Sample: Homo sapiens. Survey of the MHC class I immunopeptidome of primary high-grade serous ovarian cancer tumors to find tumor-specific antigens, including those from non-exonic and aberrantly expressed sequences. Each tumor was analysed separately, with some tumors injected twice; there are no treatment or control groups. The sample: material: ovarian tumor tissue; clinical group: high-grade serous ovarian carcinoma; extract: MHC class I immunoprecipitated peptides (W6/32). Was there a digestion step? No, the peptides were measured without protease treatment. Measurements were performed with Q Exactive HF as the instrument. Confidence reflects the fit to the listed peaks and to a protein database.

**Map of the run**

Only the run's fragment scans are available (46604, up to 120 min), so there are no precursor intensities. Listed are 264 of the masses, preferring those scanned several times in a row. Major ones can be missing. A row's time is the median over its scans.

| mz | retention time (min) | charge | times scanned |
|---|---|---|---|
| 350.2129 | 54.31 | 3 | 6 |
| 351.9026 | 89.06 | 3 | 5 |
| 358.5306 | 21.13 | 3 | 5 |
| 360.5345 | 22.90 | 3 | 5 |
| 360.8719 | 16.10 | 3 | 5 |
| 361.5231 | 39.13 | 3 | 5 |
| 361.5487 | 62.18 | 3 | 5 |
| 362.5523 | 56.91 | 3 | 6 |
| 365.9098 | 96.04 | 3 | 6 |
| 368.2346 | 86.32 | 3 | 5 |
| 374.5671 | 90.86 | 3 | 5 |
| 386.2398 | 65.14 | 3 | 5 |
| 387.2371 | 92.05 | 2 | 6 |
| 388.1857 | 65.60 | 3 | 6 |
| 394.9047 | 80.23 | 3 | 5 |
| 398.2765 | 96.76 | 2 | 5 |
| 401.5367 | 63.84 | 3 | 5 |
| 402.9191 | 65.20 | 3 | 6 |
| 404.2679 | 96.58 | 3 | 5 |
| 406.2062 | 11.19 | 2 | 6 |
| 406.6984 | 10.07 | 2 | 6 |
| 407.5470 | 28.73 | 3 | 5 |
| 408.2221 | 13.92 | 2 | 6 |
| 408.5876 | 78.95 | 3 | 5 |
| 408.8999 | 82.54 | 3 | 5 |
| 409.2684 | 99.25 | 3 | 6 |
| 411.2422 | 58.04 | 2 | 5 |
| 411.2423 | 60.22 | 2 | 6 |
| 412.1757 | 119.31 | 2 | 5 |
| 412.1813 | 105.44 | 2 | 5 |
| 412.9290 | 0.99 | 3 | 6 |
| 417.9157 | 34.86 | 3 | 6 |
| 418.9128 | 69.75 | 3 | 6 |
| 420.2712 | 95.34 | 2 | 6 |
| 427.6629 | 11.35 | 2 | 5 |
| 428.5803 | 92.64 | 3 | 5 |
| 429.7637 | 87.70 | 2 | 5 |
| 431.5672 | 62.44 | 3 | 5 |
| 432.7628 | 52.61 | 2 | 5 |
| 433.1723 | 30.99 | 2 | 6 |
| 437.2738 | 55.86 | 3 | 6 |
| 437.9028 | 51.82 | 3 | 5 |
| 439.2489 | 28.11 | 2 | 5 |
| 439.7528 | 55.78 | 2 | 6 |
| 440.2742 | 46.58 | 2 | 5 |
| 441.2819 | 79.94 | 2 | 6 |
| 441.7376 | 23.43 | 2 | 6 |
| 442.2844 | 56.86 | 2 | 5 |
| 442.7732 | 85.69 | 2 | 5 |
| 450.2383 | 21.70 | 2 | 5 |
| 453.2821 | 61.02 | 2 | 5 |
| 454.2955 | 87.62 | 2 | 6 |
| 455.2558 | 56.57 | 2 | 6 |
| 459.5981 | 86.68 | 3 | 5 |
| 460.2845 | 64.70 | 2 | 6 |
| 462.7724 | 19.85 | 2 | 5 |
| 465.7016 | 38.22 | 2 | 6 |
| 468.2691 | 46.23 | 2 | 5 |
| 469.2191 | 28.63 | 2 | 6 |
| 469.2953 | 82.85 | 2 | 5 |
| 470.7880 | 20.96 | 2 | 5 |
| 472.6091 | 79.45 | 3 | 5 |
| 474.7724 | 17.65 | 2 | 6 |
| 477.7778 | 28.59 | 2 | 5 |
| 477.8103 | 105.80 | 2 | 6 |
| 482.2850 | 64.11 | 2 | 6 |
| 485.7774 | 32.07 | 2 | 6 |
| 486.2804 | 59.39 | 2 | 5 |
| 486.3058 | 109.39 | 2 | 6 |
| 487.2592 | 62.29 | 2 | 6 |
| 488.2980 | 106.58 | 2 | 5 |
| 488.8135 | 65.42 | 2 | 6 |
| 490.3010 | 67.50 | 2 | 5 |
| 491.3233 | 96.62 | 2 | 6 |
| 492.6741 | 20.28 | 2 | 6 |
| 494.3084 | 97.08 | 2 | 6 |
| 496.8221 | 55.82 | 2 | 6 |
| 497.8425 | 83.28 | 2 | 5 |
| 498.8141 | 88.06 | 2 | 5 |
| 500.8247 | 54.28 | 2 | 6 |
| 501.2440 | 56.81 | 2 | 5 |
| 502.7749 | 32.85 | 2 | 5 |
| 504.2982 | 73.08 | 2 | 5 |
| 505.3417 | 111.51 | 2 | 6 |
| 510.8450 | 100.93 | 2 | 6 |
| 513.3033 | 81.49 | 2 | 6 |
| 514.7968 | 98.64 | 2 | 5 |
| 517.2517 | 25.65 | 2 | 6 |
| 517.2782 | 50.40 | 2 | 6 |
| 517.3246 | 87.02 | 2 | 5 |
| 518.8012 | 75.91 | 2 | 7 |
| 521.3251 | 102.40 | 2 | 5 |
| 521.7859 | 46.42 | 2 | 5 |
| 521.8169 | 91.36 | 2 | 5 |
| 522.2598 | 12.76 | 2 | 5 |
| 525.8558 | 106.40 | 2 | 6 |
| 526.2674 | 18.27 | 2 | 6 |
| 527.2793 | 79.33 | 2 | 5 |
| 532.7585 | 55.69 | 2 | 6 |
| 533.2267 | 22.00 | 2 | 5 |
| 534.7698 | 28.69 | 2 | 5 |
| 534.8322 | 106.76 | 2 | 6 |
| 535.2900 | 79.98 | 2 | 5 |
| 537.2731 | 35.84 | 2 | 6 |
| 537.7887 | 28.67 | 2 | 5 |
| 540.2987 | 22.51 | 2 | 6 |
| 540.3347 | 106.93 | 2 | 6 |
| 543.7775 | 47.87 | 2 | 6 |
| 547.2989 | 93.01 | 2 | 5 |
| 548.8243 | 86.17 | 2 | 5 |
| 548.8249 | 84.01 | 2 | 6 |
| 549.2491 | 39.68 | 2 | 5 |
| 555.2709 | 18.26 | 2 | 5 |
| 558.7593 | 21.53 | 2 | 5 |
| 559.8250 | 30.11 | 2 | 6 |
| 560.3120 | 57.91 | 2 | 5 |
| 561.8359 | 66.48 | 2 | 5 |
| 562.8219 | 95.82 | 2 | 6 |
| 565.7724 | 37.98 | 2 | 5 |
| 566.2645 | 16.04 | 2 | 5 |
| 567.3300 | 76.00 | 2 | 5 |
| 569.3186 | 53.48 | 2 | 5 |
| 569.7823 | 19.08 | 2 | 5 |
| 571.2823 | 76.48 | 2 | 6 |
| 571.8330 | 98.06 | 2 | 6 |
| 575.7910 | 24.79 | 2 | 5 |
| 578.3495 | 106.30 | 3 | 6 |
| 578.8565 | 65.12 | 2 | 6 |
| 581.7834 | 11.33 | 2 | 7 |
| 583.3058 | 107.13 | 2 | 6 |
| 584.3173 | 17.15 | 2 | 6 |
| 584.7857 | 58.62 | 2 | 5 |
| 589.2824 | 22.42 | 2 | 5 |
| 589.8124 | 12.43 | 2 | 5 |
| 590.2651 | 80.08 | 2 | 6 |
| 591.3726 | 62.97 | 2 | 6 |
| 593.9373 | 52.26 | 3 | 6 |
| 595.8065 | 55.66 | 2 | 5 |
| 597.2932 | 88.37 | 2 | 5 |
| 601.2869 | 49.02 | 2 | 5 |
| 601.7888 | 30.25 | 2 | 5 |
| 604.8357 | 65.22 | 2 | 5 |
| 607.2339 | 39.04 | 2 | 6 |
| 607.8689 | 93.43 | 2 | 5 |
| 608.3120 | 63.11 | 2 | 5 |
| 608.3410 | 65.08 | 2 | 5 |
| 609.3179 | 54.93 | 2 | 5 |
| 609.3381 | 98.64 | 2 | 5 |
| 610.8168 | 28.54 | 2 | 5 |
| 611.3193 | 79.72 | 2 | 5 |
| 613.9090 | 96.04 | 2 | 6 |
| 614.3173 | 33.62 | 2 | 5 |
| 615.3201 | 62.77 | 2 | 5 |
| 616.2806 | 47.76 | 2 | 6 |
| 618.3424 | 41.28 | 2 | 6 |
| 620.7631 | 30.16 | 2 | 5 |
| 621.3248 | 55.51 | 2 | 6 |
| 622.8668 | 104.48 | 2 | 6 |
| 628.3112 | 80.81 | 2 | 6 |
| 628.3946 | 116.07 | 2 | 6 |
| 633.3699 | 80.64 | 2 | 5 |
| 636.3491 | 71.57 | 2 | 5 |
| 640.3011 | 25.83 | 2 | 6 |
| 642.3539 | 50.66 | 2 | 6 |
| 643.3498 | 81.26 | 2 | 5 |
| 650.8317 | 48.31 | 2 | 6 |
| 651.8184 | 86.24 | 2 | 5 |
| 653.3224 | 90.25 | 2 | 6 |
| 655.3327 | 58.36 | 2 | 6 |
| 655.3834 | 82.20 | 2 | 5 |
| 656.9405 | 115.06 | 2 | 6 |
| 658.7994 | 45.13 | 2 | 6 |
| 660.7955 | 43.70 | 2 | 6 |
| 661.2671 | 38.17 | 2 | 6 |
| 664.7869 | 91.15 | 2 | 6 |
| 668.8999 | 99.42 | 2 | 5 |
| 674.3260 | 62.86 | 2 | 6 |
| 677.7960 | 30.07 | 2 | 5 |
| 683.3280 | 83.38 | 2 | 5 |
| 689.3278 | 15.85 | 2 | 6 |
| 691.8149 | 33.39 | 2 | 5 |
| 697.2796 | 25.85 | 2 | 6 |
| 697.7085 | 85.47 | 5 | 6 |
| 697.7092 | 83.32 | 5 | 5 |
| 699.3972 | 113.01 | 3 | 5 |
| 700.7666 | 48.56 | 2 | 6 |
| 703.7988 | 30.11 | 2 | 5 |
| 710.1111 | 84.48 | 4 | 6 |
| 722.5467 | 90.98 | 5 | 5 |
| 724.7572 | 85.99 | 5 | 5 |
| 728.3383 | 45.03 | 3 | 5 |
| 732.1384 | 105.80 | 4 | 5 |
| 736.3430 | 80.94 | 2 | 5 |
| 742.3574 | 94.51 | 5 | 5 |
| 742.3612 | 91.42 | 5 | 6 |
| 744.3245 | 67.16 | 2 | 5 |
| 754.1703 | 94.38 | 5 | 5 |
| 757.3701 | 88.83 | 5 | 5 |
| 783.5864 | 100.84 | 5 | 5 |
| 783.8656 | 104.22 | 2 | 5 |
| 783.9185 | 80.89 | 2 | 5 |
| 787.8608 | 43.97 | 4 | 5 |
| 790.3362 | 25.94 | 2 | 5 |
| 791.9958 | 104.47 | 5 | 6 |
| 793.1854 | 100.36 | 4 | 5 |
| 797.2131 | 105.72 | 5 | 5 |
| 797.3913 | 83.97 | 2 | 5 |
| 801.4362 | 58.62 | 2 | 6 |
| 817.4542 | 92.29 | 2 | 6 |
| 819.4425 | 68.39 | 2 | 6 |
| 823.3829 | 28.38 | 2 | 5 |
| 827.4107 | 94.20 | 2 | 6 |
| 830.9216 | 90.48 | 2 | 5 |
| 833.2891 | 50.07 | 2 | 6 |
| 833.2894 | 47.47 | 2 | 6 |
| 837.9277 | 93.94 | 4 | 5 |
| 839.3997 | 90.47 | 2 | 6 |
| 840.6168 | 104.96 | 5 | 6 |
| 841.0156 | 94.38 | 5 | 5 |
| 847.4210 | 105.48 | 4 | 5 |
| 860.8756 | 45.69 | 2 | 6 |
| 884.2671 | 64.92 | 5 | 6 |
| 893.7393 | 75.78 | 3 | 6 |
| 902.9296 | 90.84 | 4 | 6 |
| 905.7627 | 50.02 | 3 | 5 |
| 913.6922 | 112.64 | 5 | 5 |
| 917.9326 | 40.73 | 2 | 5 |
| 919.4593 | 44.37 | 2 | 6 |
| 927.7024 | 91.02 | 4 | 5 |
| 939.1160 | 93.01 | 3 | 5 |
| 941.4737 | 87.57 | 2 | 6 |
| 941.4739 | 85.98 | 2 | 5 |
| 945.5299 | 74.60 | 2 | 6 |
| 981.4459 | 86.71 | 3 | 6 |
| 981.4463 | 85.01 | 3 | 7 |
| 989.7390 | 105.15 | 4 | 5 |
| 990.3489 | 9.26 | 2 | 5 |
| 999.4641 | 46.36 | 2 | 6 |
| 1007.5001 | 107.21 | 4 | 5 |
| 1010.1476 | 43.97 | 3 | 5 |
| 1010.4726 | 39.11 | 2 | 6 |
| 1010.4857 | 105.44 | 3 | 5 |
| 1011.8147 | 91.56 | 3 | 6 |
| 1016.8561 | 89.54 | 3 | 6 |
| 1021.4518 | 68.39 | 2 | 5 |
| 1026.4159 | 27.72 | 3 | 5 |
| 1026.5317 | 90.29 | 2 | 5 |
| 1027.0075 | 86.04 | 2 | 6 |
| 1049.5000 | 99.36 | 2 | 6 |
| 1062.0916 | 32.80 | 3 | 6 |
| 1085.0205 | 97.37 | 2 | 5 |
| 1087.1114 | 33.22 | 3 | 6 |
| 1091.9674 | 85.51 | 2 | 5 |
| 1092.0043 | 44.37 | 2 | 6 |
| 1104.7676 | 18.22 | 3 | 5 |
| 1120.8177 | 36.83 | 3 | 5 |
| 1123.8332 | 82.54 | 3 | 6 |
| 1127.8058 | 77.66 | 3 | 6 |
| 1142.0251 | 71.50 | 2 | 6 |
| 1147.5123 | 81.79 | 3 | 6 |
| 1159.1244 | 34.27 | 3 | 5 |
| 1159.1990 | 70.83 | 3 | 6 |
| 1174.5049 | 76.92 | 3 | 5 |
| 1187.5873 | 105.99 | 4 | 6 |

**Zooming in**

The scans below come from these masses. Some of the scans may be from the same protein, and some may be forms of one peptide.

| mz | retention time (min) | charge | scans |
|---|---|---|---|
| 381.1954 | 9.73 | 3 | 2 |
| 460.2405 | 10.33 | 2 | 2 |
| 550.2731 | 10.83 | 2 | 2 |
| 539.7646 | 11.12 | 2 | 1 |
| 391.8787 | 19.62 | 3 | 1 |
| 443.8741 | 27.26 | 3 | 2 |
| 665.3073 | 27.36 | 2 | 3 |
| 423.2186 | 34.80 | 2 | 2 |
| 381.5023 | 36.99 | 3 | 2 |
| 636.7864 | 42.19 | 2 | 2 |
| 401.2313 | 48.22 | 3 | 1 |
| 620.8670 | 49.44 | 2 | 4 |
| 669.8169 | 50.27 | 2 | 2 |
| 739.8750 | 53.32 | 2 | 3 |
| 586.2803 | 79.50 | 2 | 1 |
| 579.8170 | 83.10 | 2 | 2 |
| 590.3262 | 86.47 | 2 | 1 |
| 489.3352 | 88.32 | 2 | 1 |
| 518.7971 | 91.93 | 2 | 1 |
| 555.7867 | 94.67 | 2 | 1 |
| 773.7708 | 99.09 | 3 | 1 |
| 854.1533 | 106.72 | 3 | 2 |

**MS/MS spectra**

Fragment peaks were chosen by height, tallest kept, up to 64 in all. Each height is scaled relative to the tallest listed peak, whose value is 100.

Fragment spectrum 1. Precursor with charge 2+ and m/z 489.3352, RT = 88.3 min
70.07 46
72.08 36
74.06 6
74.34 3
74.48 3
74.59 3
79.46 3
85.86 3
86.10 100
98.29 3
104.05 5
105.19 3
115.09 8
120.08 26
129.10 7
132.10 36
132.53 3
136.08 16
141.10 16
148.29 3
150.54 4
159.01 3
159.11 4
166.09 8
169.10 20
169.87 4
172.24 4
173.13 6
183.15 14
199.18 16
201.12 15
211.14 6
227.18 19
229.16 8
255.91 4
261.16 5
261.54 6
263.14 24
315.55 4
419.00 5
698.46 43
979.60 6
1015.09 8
Annotated peaks: no assignments
Peptide matches: no confident match

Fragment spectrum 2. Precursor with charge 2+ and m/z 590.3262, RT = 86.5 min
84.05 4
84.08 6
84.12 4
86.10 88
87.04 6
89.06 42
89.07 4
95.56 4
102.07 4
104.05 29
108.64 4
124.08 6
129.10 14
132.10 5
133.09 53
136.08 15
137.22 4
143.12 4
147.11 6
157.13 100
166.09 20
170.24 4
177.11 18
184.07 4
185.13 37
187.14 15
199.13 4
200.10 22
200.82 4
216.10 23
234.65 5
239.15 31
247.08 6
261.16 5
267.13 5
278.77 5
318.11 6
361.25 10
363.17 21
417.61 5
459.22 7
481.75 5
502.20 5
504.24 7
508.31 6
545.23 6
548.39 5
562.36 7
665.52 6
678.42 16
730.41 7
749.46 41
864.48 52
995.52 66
Annotated peaks: a2 at 157.13 | Imm-L/I at 86.10 | y9 at 995.52 | y8 at 864.48 | y7 at 749.46 | b2 at 185.13 | Imm-M at 104.05 | y6 at 678.42 | y1-H2O at 129.10 | y3 at 361.25 | y1 at 147.11 | internal MDA at 318.11 | internal MD at 247.08 | y4 at 508.31 | Imm-K-NH3 at 84.08 | internal IF at 261.16
Peptide matches:
#1 AIMDAGIFITK (prob. 99%)
From: Phosphatidylinositol-3,5-bisphosphate 3-phosphatase MTMR8 (MTMR8, Q96EF0)

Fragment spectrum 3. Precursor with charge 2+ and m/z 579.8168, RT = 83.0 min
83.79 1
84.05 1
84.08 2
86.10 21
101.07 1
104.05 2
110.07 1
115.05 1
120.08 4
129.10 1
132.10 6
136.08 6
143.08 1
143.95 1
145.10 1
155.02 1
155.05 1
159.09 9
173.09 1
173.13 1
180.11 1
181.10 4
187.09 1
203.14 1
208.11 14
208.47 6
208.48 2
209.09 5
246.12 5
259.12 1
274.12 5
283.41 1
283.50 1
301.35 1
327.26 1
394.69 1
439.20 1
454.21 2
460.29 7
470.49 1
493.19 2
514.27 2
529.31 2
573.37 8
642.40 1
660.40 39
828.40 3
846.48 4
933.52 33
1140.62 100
Annotated peaks: y6 at 660.40 | y8 at 933.52 | Imm-L/I at 86.10 | b2-H2O at 208.11 | Imm-W at 159.09 | y5 at 573.37 | y4 at 460.29 | y1 at 132.10 | internal SW at 274.12 | b2-NH3 at 209.09 | internal SW-CO at 246.12 | y7 at 846.48 | b9^2 at 514.27 | y2 at 203.14 | y6-H2O at 642.40 | a1 at 101.07 | Imm-Q-NH3 at 84.05 | internal TA-CO at 145.10 | internal TA at 173.09
Peptide matches:
#1 QPSWSIRTAL (prob. 99%)
From: Ubiquitin-conjugating enzyme E2 J1 (UBE2J1, Q9Y385)

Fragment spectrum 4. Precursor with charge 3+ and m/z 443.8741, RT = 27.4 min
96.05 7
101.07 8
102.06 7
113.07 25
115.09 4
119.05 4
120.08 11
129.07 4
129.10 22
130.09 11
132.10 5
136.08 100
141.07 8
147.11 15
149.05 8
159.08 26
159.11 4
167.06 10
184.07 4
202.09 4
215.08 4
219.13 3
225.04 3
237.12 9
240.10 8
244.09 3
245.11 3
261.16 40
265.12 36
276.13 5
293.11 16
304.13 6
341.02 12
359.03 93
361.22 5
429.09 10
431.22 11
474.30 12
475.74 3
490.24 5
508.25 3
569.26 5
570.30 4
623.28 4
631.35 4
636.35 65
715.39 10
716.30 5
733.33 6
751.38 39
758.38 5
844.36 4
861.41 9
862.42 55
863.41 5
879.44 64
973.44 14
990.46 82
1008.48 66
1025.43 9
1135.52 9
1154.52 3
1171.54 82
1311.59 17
Annotated peaks: Imm-Y at 136.08 | y9 at 1171.54 | y8-H2O at 990.46 | y8 at 1008.48 | y5 at 636.35 | y7 at 879.44 | y6 at 751.38 | internal TY at 265.12 | b2 at 159.08 | y1-H2O at 129.10 | internal YE at 293.11 | y1 at 147.11 | y1-NH3 at 130.09 | y7-H2O^2 at 431.22 | Imm-F at 120.08 | internal TY-CO at 237.12 | Imm-Q at 101.07 | b2-H2O at 141.07 | Imm-E at 102.06 | b3-H2O at 304.13 | internal GRFE at 490.24 | y9-NH3 at 1154.52 | internal QD at 244.09
Peptide matches:
#1 GTYEQDGRFEK (prob. 99%)
From: Zinc finger protein 396 (ZNF396, Q96N95)

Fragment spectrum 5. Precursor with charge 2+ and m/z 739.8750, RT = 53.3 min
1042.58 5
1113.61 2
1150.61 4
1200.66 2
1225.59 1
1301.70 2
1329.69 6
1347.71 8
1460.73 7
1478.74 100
Annotated peaks: prec at 1478.74 | b12 at 1329.69 | b9 at 1042.58 | a12 at 1301.70 | b10 at 1113.61 | b11 at 1200.66 | y11 at 1225.59
Peptide matches:
#1 RPRAVYAVEASEM (prob. 90%)
From: Protein arginine N-methyltransferase 2 (PRMT2, P55345)

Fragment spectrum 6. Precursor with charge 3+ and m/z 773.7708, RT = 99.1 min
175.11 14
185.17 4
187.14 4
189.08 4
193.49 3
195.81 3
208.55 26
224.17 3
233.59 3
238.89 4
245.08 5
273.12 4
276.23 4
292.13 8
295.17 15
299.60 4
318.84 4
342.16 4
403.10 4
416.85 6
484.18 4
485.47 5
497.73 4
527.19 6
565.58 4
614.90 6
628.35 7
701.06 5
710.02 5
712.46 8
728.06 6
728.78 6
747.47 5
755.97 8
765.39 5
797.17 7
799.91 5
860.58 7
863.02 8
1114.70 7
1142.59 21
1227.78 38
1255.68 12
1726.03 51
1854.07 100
Annotated peaks: b16 at 1854.07 | b10 at 1227.78 | y2 at 175.11 | internal YQ at 292.13 | b15^2 at 863.02 | b13^2 at 755.97 | b12^2 at 712.46 | b9 at 1114.70 | internal DE at 245.08 | a2 at 185.17
Peptide matches:
#1 VLLKEYRVILPVSVDEYQVG (prob. 90%)
From: Phosphatidylinositol transfer protein alpha isoform (PITPNA, Q00169)

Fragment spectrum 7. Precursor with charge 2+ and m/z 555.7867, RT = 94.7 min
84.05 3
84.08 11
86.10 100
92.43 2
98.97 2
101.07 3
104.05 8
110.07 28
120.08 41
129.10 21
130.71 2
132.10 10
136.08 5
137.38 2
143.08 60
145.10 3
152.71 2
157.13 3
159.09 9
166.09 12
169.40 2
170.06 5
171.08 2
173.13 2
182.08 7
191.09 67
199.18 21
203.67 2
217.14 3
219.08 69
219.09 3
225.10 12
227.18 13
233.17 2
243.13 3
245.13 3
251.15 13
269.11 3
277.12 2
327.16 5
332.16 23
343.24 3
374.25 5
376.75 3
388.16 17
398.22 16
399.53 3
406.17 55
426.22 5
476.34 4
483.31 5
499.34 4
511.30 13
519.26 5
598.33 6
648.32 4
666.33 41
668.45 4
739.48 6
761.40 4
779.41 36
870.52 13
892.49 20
Annotated peaks: Imm-L/I at 86.10 | b2 at 219.08 | a2 at 191.09 | y3 at 406.17 | Imm-F at 120.08 | y5 at 666.33 | y6 at 779.41 | Imm-H at 110.07 | b3 at 332.16 | internal II-CO at 199.18 | y7 at 892.49 | y3-H2O at 388.16 | internal FIH at 398.22 | internal IH at 251.15 | internal II at 227.18 | internal IFIH at 511.30 | internal HS at 225.10 | Imm-M at 104.05 | y1 at 182.08 | y4 at 519.26 | Imm-Y at 136.08 | internal IIF at 374.25 | y6-H2O at 761.40 | y5-H2O at 648.32 | internal MI-CO at 217.14 | internal MI at 245.13 | y2 at 269.11
Peptide matches:
#1 SMIIFIHSY (prob. 99%)
From: RING finger protein 145 (RNF145, Q96MT1)

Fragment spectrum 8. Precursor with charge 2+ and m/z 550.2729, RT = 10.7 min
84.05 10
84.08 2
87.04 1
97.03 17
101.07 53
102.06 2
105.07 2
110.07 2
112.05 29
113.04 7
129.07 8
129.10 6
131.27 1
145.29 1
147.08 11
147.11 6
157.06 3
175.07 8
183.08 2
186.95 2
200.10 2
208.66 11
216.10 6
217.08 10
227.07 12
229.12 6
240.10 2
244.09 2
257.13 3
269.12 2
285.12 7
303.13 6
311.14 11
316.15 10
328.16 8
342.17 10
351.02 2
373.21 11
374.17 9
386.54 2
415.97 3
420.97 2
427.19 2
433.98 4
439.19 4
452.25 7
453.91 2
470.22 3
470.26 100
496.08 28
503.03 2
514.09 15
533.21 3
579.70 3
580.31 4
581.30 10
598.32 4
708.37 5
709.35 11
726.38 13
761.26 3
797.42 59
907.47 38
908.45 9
Annotated peaks: y4 at 470.26 | y7 at 797.42 | Imm-Q at 101.07 | y8-H2O at 907.47 | y6 at 726.38 | a2 at 147.08 | y6-NH3 at 709.35 | y3 at 373.21 | y5-NH3 at 581.30 | Imm-E-H2O at 84.05 | y8-NH3 at 908.45 | b4 at 374.17 | internal QAQ at 328.16 | b2 at 175.07 | b3-H2O at 285.12 | y4-H2O at 452.25 | b3 at 303.13 | y1-H2O at 129.10 | internal SQ at 216.10 | y1 at 147.11 | y6-H2O at 708.37 | y5-H2O at 580.31 | y5 at 598.32 | b2-H2O at 157.06 | internal QQ at 257.13 | Imm-E at 102.06 | Imm-K-NH3 at 84.08 | internal QA at 200.10
Peptide matches:
#1 SSQAQQPPEK (prob. 99%)
From: Protein POF1B (POF1B, Q8WVV4)

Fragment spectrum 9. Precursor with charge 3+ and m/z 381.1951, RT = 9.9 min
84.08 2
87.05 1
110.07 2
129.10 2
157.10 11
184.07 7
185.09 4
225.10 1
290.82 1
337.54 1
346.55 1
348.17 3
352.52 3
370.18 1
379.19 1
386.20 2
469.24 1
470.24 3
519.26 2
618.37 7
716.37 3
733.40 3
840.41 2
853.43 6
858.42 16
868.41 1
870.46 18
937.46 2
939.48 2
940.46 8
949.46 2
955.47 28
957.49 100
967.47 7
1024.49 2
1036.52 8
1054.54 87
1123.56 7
Annotated peaks: y8 at 957.49 | y9 at 1054.54 | y7 at 870.46 | a2 at 157.10 | y8-NH3 at 940.46 | y5 at 618.37 | y7-NH3 at 853.43 | b2 at 185.09 | y8-H2O^2 at 470.24 | y6 at 733.40 | y6-NH3 at 716.37 | y8-H2O at 939.48 | b9 at 1024.49 | Imm-H at 110.07 | y9-NH3^2 at 519.26 | y7^3 at 290.82 | internal SH at 225.10
Peptide matches:
#1 SPSHDRSRTV (prob. 99%)
From: SRSF protein kinase 2 (SRPK2, P78362)

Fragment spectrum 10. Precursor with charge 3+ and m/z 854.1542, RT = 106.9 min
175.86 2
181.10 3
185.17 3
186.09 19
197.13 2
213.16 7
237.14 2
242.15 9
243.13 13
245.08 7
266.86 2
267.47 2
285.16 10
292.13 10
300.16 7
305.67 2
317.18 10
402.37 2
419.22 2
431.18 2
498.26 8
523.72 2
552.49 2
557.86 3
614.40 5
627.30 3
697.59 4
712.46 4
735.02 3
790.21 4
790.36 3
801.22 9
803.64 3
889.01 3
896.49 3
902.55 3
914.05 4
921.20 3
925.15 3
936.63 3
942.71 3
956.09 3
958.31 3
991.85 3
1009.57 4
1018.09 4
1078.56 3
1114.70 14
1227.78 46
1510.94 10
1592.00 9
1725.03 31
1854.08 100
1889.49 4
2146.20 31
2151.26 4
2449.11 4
Relative to scan 6, the neutral mass is about 241.15 Da heavier. Recurring here: that scan's b9, b10, b12^2 and b16.
Annotated peaks: b16 at 1854.08 | b10 at 1227.78 | b15 at 1725.03 | internal GQ at 186.09 | b9 at 1114.70 | y2-NH3 at 243.13 | internal YQ at 292.13 | b13 at 1510.94 | y3 at 317.18 | internal QVG at 285.16 | b14-H2O at 1592.00 | y2-H2O at 242.15 | internal PVSVD at 498.26 | y3-NH3 at 300.16 | internal DE at 245.08 | b2 at 213.16 | b10^2 at 614.40 | b12^2 at 712.46 | internal PVSVDE at 627.30 | a2 at 185.17 | b9^2 at 557.86 | b7 at 902.55 | internal PV at 197.13
Peptide matches:
#1 VLLKEYRVILPVSVDEYQVGQL (prob. 90%)
From: Phosphatidylinositol transfer protein alpha isoform (PITPNA, Q00169)

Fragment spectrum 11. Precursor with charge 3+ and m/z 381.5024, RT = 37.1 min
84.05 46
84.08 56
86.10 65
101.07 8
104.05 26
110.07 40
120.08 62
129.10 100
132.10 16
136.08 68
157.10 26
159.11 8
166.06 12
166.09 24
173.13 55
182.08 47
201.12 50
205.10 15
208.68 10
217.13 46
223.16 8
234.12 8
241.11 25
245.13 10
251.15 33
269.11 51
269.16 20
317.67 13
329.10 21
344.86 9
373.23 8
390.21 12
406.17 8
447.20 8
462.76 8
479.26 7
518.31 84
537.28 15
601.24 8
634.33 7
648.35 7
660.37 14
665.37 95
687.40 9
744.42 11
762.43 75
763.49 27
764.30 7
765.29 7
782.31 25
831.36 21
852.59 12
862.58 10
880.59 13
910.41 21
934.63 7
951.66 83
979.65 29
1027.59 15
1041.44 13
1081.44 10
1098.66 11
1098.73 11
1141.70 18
Annotated peaks: Imm-Y at 136.08 | Imm-F at 120.08 | Imm-K-NH3 at 84.08 | y2 at 269.11 | y1 at 182.08 | Imm-H at 110.07 | Imm-M at 104.05 | y6 at 782.31 | y7 at 910.41 | a2 at 205.10 | y8 at 1041.44 | y7-NH3^2 at 447.20 | y3 at 406.17 | y6-NH3 at 765.29 | y6-H2O at 764.30
Peptide matches:
#1 TMKDFNHSY (prob. 99%)
From: Transmembrane protein 50A (TMEM50A, O95807)

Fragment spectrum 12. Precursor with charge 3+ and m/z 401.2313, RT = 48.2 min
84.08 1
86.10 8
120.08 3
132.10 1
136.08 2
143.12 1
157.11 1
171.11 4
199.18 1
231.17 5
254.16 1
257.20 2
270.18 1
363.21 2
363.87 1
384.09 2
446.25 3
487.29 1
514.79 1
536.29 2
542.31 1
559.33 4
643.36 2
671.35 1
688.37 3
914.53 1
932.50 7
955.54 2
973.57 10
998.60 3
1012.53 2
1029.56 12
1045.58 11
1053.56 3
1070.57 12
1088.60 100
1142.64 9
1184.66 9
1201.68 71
Annotated peaks: prec at 1201.68 | y8 at 1045.58 | Imm-L/I at 86.10 | y4 at 559.33 | Imm-F at 120.08 | b8-NH3 at 1053.56 | y5 at 688.37 | b5 at 643.36 | y5-NH3 at 671.35 | b2 at 254.16 | y4-NH3 at 542.31 | y8-NH3^2 at 514.79 | y1 at 132.10
Peptide matches:
#1 RPFLERRDL (prob. 99%)
From: Testis-specific Y-encoded-like protein 2 (TSPYL2, Q9H2G4)

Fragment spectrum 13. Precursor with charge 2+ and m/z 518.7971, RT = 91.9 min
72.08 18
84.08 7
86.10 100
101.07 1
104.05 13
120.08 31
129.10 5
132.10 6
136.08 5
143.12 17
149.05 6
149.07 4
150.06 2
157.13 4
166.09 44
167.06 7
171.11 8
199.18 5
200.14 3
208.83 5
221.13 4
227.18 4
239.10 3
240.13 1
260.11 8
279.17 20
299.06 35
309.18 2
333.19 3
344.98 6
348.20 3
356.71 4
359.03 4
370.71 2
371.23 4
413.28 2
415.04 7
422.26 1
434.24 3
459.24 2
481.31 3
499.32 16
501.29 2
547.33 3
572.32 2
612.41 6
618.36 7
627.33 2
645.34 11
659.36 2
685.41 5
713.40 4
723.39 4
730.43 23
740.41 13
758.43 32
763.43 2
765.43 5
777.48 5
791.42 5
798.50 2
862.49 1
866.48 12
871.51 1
Annotated peaks: Imm-L/I at 86.10 | y1 at 166.09 | b7 at 758.43 | Imm-F at 120.08 | a7 at 730.43 | y2 at 279.17 | Imm-V at 72.08 | Imm-M at 104.05 | b7-H2O at 740.41 | b6 at 645.34 | b2 at 260.11 | Imm-K-NH3 at 84.08 | internal LL-CO at 199.18 | y7 at 777.48 | internal LL at 227.18 | internal ASVL at 371.23 | internal KA at 200.14 | b4 at 459.24 | b6-H2O at 627.33 | b7-H2O^2 at 370.71 | internal SVLL at 413.28 | b8 at 871.51 | Imm-Q at 101.07
Peptide matches:
#1 MQKASVLLF (prob. 99%)
From: GPI ethanolamine phosphate transferase 3, catalytic subunit (PIGO, Q8TEQ8)

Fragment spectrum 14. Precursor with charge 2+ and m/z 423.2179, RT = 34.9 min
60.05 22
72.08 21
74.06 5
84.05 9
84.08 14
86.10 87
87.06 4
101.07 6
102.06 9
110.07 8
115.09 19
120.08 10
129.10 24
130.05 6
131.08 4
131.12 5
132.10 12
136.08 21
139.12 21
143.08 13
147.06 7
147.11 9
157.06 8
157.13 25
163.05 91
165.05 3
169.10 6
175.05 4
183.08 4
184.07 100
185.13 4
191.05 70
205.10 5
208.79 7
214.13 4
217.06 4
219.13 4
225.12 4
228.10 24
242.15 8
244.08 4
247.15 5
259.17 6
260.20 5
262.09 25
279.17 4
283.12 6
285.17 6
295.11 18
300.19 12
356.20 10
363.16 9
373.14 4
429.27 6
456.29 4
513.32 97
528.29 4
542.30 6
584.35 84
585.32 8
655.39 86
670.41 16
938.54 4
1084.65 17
Annotated peaks: y5 at 513.32 | a2 at 163.05 | Imm-L/I at 86.10 | y7 at 655.39 | y6 at 584.35 | b2 at 191.05 | b3 at 262.09 | a1 at 60.05 | internal AA-CO at 115.09 | internal AA at 143.08 | y1 at 132.10 | y3 at 300.19 | internal AAGR at 356.20 | internal CA-CO at 147.06 | internal AGR at 285.17 | internal PA at 169.10 | internal CA at 175.05 | internal GR at 214.13 | y4 at 456.29 | b3-H2O at 244.08 | y2-H2O at 185.13
Peptide matches:
#1 SCAAGRPAL (prob. 99%)
From: Homeodomain-interacting protein kinase 1 (HIPK1, Q86Z02)

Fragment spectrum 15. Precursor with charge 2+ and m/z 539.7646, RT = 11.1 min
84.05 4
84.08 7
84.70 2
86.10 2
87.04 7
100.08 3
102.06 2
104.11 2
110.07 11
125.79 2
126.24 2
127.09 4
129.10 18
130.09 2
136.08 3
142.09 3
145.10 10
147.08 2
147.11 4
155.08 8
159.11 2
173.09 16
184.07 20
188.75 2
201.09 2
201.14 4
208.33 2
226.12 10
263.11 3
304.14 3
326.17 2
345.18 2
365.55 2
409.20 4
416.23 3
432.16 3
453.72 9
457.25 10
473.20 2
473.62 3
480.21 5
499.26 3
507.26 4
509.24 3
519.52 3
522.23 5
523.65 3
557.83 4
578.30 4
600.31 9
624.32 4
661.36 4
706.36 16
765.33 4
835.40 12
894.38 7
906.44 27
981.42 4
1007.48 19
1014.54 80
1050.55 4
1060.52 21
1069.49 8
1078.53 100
Annotated peaks: y8 at 906.44 | y9 at 1007.48 | y1-H2O at 129.10 | b2 at 173.09 | y6 at 706.36 | y7 at 835.40 | b3-H2O at 226.12 | a2 at 145.10 | y8^2 at 453.72 | b2-H2O at 155.08 | Imm-K-NH3 at 84.08 | y5 at 578.30 | y7-H2O^2 at 409.20 | y4 at 507.26 | y1 at 147.11 | Imm-E-H2O at 84.05 | internal EQAC at 432.16 | y1-NH3 at 130.09 | Imm-E at 102.06
Peptide matches:
#1 ATAEQACKEK (prob. 99%)
From: Ribosome-binding protein 1 (RRBP1, Q9P2E9)

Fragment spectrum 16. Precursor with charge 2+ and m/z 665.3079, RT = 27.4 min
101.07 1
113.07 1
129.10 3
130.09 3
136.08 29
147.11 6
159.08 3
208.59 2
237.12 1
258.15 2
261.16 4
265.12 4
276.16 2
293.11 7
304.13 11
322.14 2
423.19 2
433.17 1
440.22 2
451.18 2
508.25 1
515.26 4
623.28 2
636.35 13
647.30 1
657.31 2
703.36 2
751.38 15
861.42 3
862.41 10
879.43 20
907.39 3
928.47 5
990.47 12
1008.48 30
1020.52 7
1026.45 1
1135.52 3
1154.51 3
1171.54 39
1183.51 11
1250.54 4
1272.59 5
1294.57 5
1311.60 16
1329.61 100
The same neutral mass as scan 4, in a different charge state and at about the same time. Shared peaks include that scan's b2, y1, y5, y6, y7, y8 and y9.
Annotated peaks: prec at 1329.61 | y9 at 1171.54 | y8 at 1008.48 | Imm-Y at 136.08 | y7 at 879.43 | y6 at 751.38 | y5 at 636.35 | y8-H2O at 990.47 | b10 at 1183.51 | b3-H2O at 304.13 | y7-NH3 at 862.41 | internal YE at 293.11 | y1 at 147.11 | y10 at 1272.59 | internal TY at 265.12 | y1-H2O at 129.10 | b2 at 159.08 | b8 at 907.39 | y9-NH3 at 1154.51 | y1-NH3 at 130.09 | y7-H2O at 861.42 | y2-H2O at 258.15 | y7^2 at 440.22 | b4 at 451.18 | y2 at 276.16 | b3 at 322.14 | a4 at 423.19 | b4-H2O at 433.17 | internal TY-CO at 237.12 | Imm-Q at 101.07
Peptide matches:
#1 GTYEQDGRFEK (prob. 99%)
From: Zinc finger protein 396 (ZNF396, Q96N95)

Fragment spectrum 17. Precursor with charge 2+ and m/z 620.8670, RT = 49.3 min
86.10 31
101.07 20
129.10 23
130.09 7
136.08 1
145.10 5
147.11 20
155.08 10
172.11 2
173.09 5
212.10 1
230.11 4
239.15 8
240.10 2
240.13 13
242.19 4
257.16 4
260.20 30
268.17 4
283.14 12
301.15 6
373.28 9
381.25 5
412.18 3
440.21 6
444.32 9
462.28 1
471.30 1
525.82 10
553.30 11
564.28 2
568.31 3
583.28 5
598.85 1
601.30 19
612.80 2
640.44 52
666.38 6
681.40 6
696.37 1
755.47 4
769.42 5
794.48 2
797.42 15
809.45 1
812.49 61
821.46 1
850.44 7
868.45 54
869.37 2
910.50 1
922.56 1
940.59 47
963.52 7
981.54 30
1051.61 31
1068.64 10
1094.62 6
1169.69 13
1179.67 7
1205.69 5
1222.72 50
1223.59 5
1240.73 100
Annotated peaks: prec at 1240.73 | y8 at 812.49 | b9 at 868.45 | y6 at 640.44 | y9 at 940.59 | y10-NH3 at 1051.61 | Imm-L/I at 86.10 | y2 at 260.20 | b10 at 981.54 | y1-H2O at 129.10 | Imm-Q at 101.07 | y1 at 147.11 | b6 at 601.30 | b8 at 797.42 | y11 at 1169.69 | b3-H2O at 283.14 | b2-H2O at 155.08 | y10-H2O^2 at 525.82 | y10 at 1068.64 | y4 at 444.32 | y3 at 373.28 | b10-H2O at 963.52 | y1-NH3 at 130.09 | b9-H2O at 850.44 | b3 at 301.15 | b11 at 1094.62 | b2 at 173.09 | a2 at 145.10 | a8 at 769.42 | internal PVAI at 381.25 | b6-H2O at 583.28 | internal TQ at 230.11 | y2-H2O at 242.19 | y7 at 755.47 | internal QK at 257.16 | internal PVA at 268.17 | y8-H2O at 794.48 | y9-NH3^2 at 462.28 | internal TQ-H2O at 212.10
Peptide matches:
#1 ATQKGDPVAILK (prob. 99%)
From: Ribosome-binding protein 1 (RRBP1, Q9P2E9)

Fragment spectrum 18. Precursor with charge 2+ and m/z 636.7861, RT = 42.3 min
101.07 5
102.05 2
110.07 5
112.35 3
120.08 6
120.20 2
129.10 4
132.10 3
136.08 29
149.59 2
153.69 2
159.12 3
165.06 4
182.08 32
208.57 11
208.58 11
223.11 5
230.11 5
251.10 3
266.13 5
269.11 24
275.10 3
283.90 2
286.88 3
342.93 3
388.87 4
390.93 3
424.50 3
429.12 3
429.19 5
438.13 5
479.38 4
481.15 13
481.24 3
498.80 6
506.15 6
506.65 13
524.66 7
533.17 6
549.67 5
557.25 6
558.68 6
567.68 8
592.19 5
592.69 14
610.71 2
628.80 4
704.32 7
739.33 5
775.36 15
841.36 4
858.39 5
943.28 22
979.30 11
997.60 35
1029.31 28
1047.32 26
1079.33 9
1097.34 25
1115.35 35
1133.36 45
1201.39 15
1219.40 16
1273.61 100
Annotated peaks: y1 at 182.08 | Imm-Y at 136.08 | y2 at 269.11 | b6 at 775.36 | b5 at 704.32 | b4 at 557.25 | Imm-F at 120.08 | Imm-Q at 101.07 | Imm-H at 110.07 | b7-H2O at 858.39 | b3 at 429.19 | y2-H2O at 251.10 | b2-NH3 at 275.10
Peptide matches:
#1 YQHQFATQSY (prob. 99%)
From: Homeodomain-interacting protein kinase 1 (HIPK1, Q86Z02)

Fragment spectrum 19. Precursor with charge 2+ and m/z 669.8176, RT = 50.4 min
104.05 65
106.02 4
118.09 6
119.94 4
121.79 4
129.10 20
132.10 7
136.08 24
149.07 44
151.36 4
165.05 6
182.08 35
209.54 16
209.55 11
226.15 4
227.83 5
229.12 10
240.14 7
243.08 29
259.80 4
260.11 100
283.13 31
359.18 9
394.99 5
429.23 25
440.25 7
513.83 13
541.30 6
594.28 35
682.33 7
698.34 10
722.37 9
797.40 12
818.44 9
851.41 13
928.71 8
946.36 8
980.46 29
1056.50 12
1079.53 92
Annotated peaks: b2 at 260.11 | y9 at 1079.53 | Imm-M at 104.05 | y1 at 182.08 | y5 at 594.28 | y2 at 283.13 | y8 at 980.46 | b2-NH3 at 243.08 | Imm-Y at 136.08 | y7 at 851.41 | b9 at 1056.50 | internal VE at 229.12 | y6 at 722.37 | b3 at 359.18 | internal KPDV at 440.25 | internal KP at 226.15
Peptide matches:
#1 MQVEEKPDVTY (prob. 99%)
From: 26S proteasome regulatory subunit 7 (PSMC2, P35998)

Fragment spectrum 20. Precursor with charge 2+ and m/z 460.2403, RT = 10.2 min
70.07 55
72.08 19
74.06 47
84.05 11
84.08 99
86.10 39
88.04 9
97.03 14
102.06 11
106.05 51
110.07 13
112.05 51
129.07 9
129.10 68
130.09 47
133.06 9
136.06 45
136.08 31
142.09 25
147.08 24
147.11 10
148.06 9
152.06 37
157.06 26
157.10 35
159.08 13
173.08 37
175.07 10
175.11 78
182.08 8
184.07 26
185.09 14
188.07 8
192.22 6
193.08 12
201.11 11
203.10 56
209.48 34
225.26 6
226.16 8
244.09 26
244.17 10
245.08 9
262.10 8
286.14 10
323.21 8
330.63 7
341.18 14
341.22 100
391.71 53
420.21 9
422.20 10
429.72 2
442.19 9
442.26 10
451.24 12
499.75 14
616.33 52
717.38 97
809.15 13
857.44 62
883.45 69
Annotated peaks: y3 at 341.22 | Imm-K-NH3 at 84.08 | y7 at 717.38 | a2 at 175.11 | y1-H2O at 129.10 | b2 at 203.10 | Imm-P at 70.07 | y6 at 616.33 | a1 at 74.06 | y1-NH3 at 130.09 | b2-H2O at 185.09 | b3-H2O at 286.14 | y2 at 244.17 | y4 at 442.26 | y1 at 147.11 | y2-H2O at 226.16 | y3-H2O at 323.21
Peptide matches:
#1 TTTSSTPPK (prob. 99%)
From: G-protein-signaling modulator 2 (GPSM2, P81274)

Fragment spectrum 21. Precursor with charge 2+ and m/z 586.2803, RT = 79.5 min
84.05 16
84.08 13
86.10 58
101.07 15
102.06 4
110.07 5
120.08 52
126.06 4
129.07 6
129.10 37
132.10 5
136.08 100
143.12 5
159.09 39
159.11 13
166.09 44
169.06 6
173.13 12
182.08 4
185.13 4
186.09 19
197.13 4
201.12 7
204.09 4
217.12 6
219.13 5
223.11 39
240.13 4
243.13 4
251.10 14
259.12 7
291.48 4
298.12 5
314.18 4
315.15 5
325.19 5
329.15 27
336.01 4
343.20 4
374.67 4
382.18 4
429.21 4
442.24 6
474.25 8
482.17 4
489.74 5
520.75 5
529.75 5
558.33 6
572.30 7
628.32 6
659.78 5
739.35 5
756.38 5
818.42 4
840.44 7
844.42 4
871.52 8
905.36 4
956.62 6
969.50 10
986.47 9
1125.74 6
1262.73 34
Annotated peaks: Imm-Y at 136.08 | Imm-F at 120.08 | y1 at 166.09 | Imm-W at 159.09 | internal SY-CO at 223.11 | y2 at 329.15 | b2 at 186.09 | Imm-Q-NH3 at 84.05 | Imm-Q at 101.07 | internal SY at 251.10 | Imm-K-NH3 at 84.08 | y7 at 986.47 | b2-NH3 at 169.06 | b5 at 628.32 | b4 at 442.24 | internal QW at 315.15 | b6-NH3 at 739.35 | b6 at 756.38 | b3 at 314.18
Peptide matches:
#1 GQKQWQSYF (prob. 99%)
From: Protein SCAI (SCAI, Q8N9R8)

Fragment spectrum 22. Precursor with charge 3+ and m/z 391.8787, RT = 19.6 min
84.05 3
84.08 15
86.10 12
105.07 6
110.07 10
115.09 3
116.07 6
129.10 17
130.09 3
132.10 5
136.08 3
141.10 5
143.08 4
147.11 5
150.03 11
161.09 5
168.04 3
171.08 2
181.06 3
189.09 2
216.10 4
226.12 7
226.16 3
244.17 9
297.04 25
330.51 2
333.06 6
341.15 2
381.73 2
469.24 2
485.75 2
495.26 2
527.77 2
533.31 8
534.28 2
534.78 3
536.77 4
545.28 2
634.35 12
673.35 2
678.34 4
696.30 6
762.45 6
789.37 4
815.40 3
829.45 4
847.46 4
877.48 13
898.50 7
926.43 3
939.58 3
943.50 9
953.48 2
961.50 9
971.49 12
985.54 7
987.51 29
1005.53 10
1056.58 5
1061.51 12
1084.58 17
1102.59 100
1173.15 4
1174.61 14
Annotated peaks: y10 at 1102.59 | y10-H2O at 1084.58 | Imm-K-NH3 at 84.08 | y8 at 877.48 | b9 at 971.49 | Imm-L/I at 86.10 | y6 at 634.35 | y9 at 1005.53 | a9 at 943.50 | y5 at 533.31 | internal PQ at 226.12 | y7 at 762.45 | a2 at 141.10 | y1 at 132.10 | internal TS-CO at 161.09 | Imm-Q-NH3 at 84.05 | internal PQD at 341.15 | internal TS-H2O at 171.08 | internal TS at 189.09 | internal PQDK at 469.24 | y7^2 at 381.73 | b9-H2O at 953.48
Peptide matches:
#1 APQDKTSRSAL (prob. 99%)
From: Ankyrin repeat and SAM domain-containing protein 6 (ANKS6, Q68DC2)

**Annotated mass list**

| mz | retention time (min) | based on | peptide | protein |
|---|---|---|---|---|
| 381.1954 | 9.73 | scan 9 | SPSHDRSRTV | SRPK2 |
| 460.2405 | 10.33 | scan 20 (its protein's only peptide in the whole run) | TTTSSTPPK | GPSM2 (rests on one peptide) |
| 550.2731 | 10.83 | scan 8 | SSQAQQPPEK | POF1B |
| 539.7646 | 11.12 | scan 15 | ATAEQACKEK | RRBP1 |
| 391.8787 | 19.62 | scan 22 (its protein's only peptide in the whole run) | APQDKTSRSAL | ANKS6 (rests on one peptide) |
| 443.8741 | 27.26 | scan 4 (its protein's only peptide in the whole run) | GTYEQDGRFEK | ZNF396 (rests on one peptide) |
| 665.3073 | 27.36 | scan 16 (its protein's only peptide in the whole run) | GTYEQDGRFEK | ZNF396 (rests on one peptide) |
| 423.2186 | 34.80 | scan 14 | SCAAGRPAL | HIPK1 |
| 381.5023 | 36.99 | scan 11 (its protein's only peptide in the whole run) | TMKDFNHSY | TMEM50A (rests on one peptide) |
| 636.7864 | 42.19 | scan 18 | YQHQFATQSY | HIPK1 |
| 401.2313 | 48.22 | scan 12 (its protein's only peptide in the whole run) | RPFLERRDL | TSPYL2 (rests on one peptide) |
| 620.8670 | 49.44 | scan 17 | ATQKGDPVAILK | RRBP1 |
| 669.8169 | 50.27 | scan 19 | MQVEEKPDVTY | PSMC2 |
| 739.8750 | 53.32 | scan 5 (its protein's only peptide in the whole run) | RPRAVYAVEASEM | PRMT2 (rests on one peptide) |
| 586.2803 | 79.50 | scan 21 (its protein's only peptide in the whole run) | GQKQWQSYF | SCAI (rests on one peptide) |
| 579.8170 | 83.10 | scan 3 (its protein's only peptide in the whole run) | QPSWSIRTAL | UBE2J1 (rests on one peptide) |
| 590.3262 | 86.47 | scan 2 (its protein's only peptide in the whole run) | AIMDAGIFITK | MTMR8 (rests on one peptide) |
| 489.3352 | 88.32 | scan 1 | unknown | - |
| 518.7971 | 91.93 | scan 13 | MQKASVLLF | PIGO |
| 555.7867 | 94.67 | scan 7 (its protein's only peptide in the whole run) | SMIIFIHSY | RNF145 (rests on one peptide) |
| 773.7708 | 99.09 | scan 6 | VLLKEYRVILPVSVDEYQVG | PITPNA |
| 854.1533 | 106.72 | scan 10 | VLLKEYRVILPVSVDEYQVGQL | PITPNA |

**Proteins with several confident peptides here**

- Scans 6 and 10: 2 peptides of Phosphatidylinositol transfer protein alpha isoform (PITPNA, Q00169). These scans cover residues 2-23 of its 270 residues.
- Scans 14 and 18: 2 peptides of Homeodomain-interacting protein kinase 1 (HIPK1, Q86Z02). These scans cover residues 730-738 and 1175-1184 of its 1210 residues.
- Scans 15 and 17: 2 peptides of Ribosome-binding protein 1 (RRBP1, Q9P2E9). These scans cover residues 688-699 and 1032-1041 of its 1410 residues.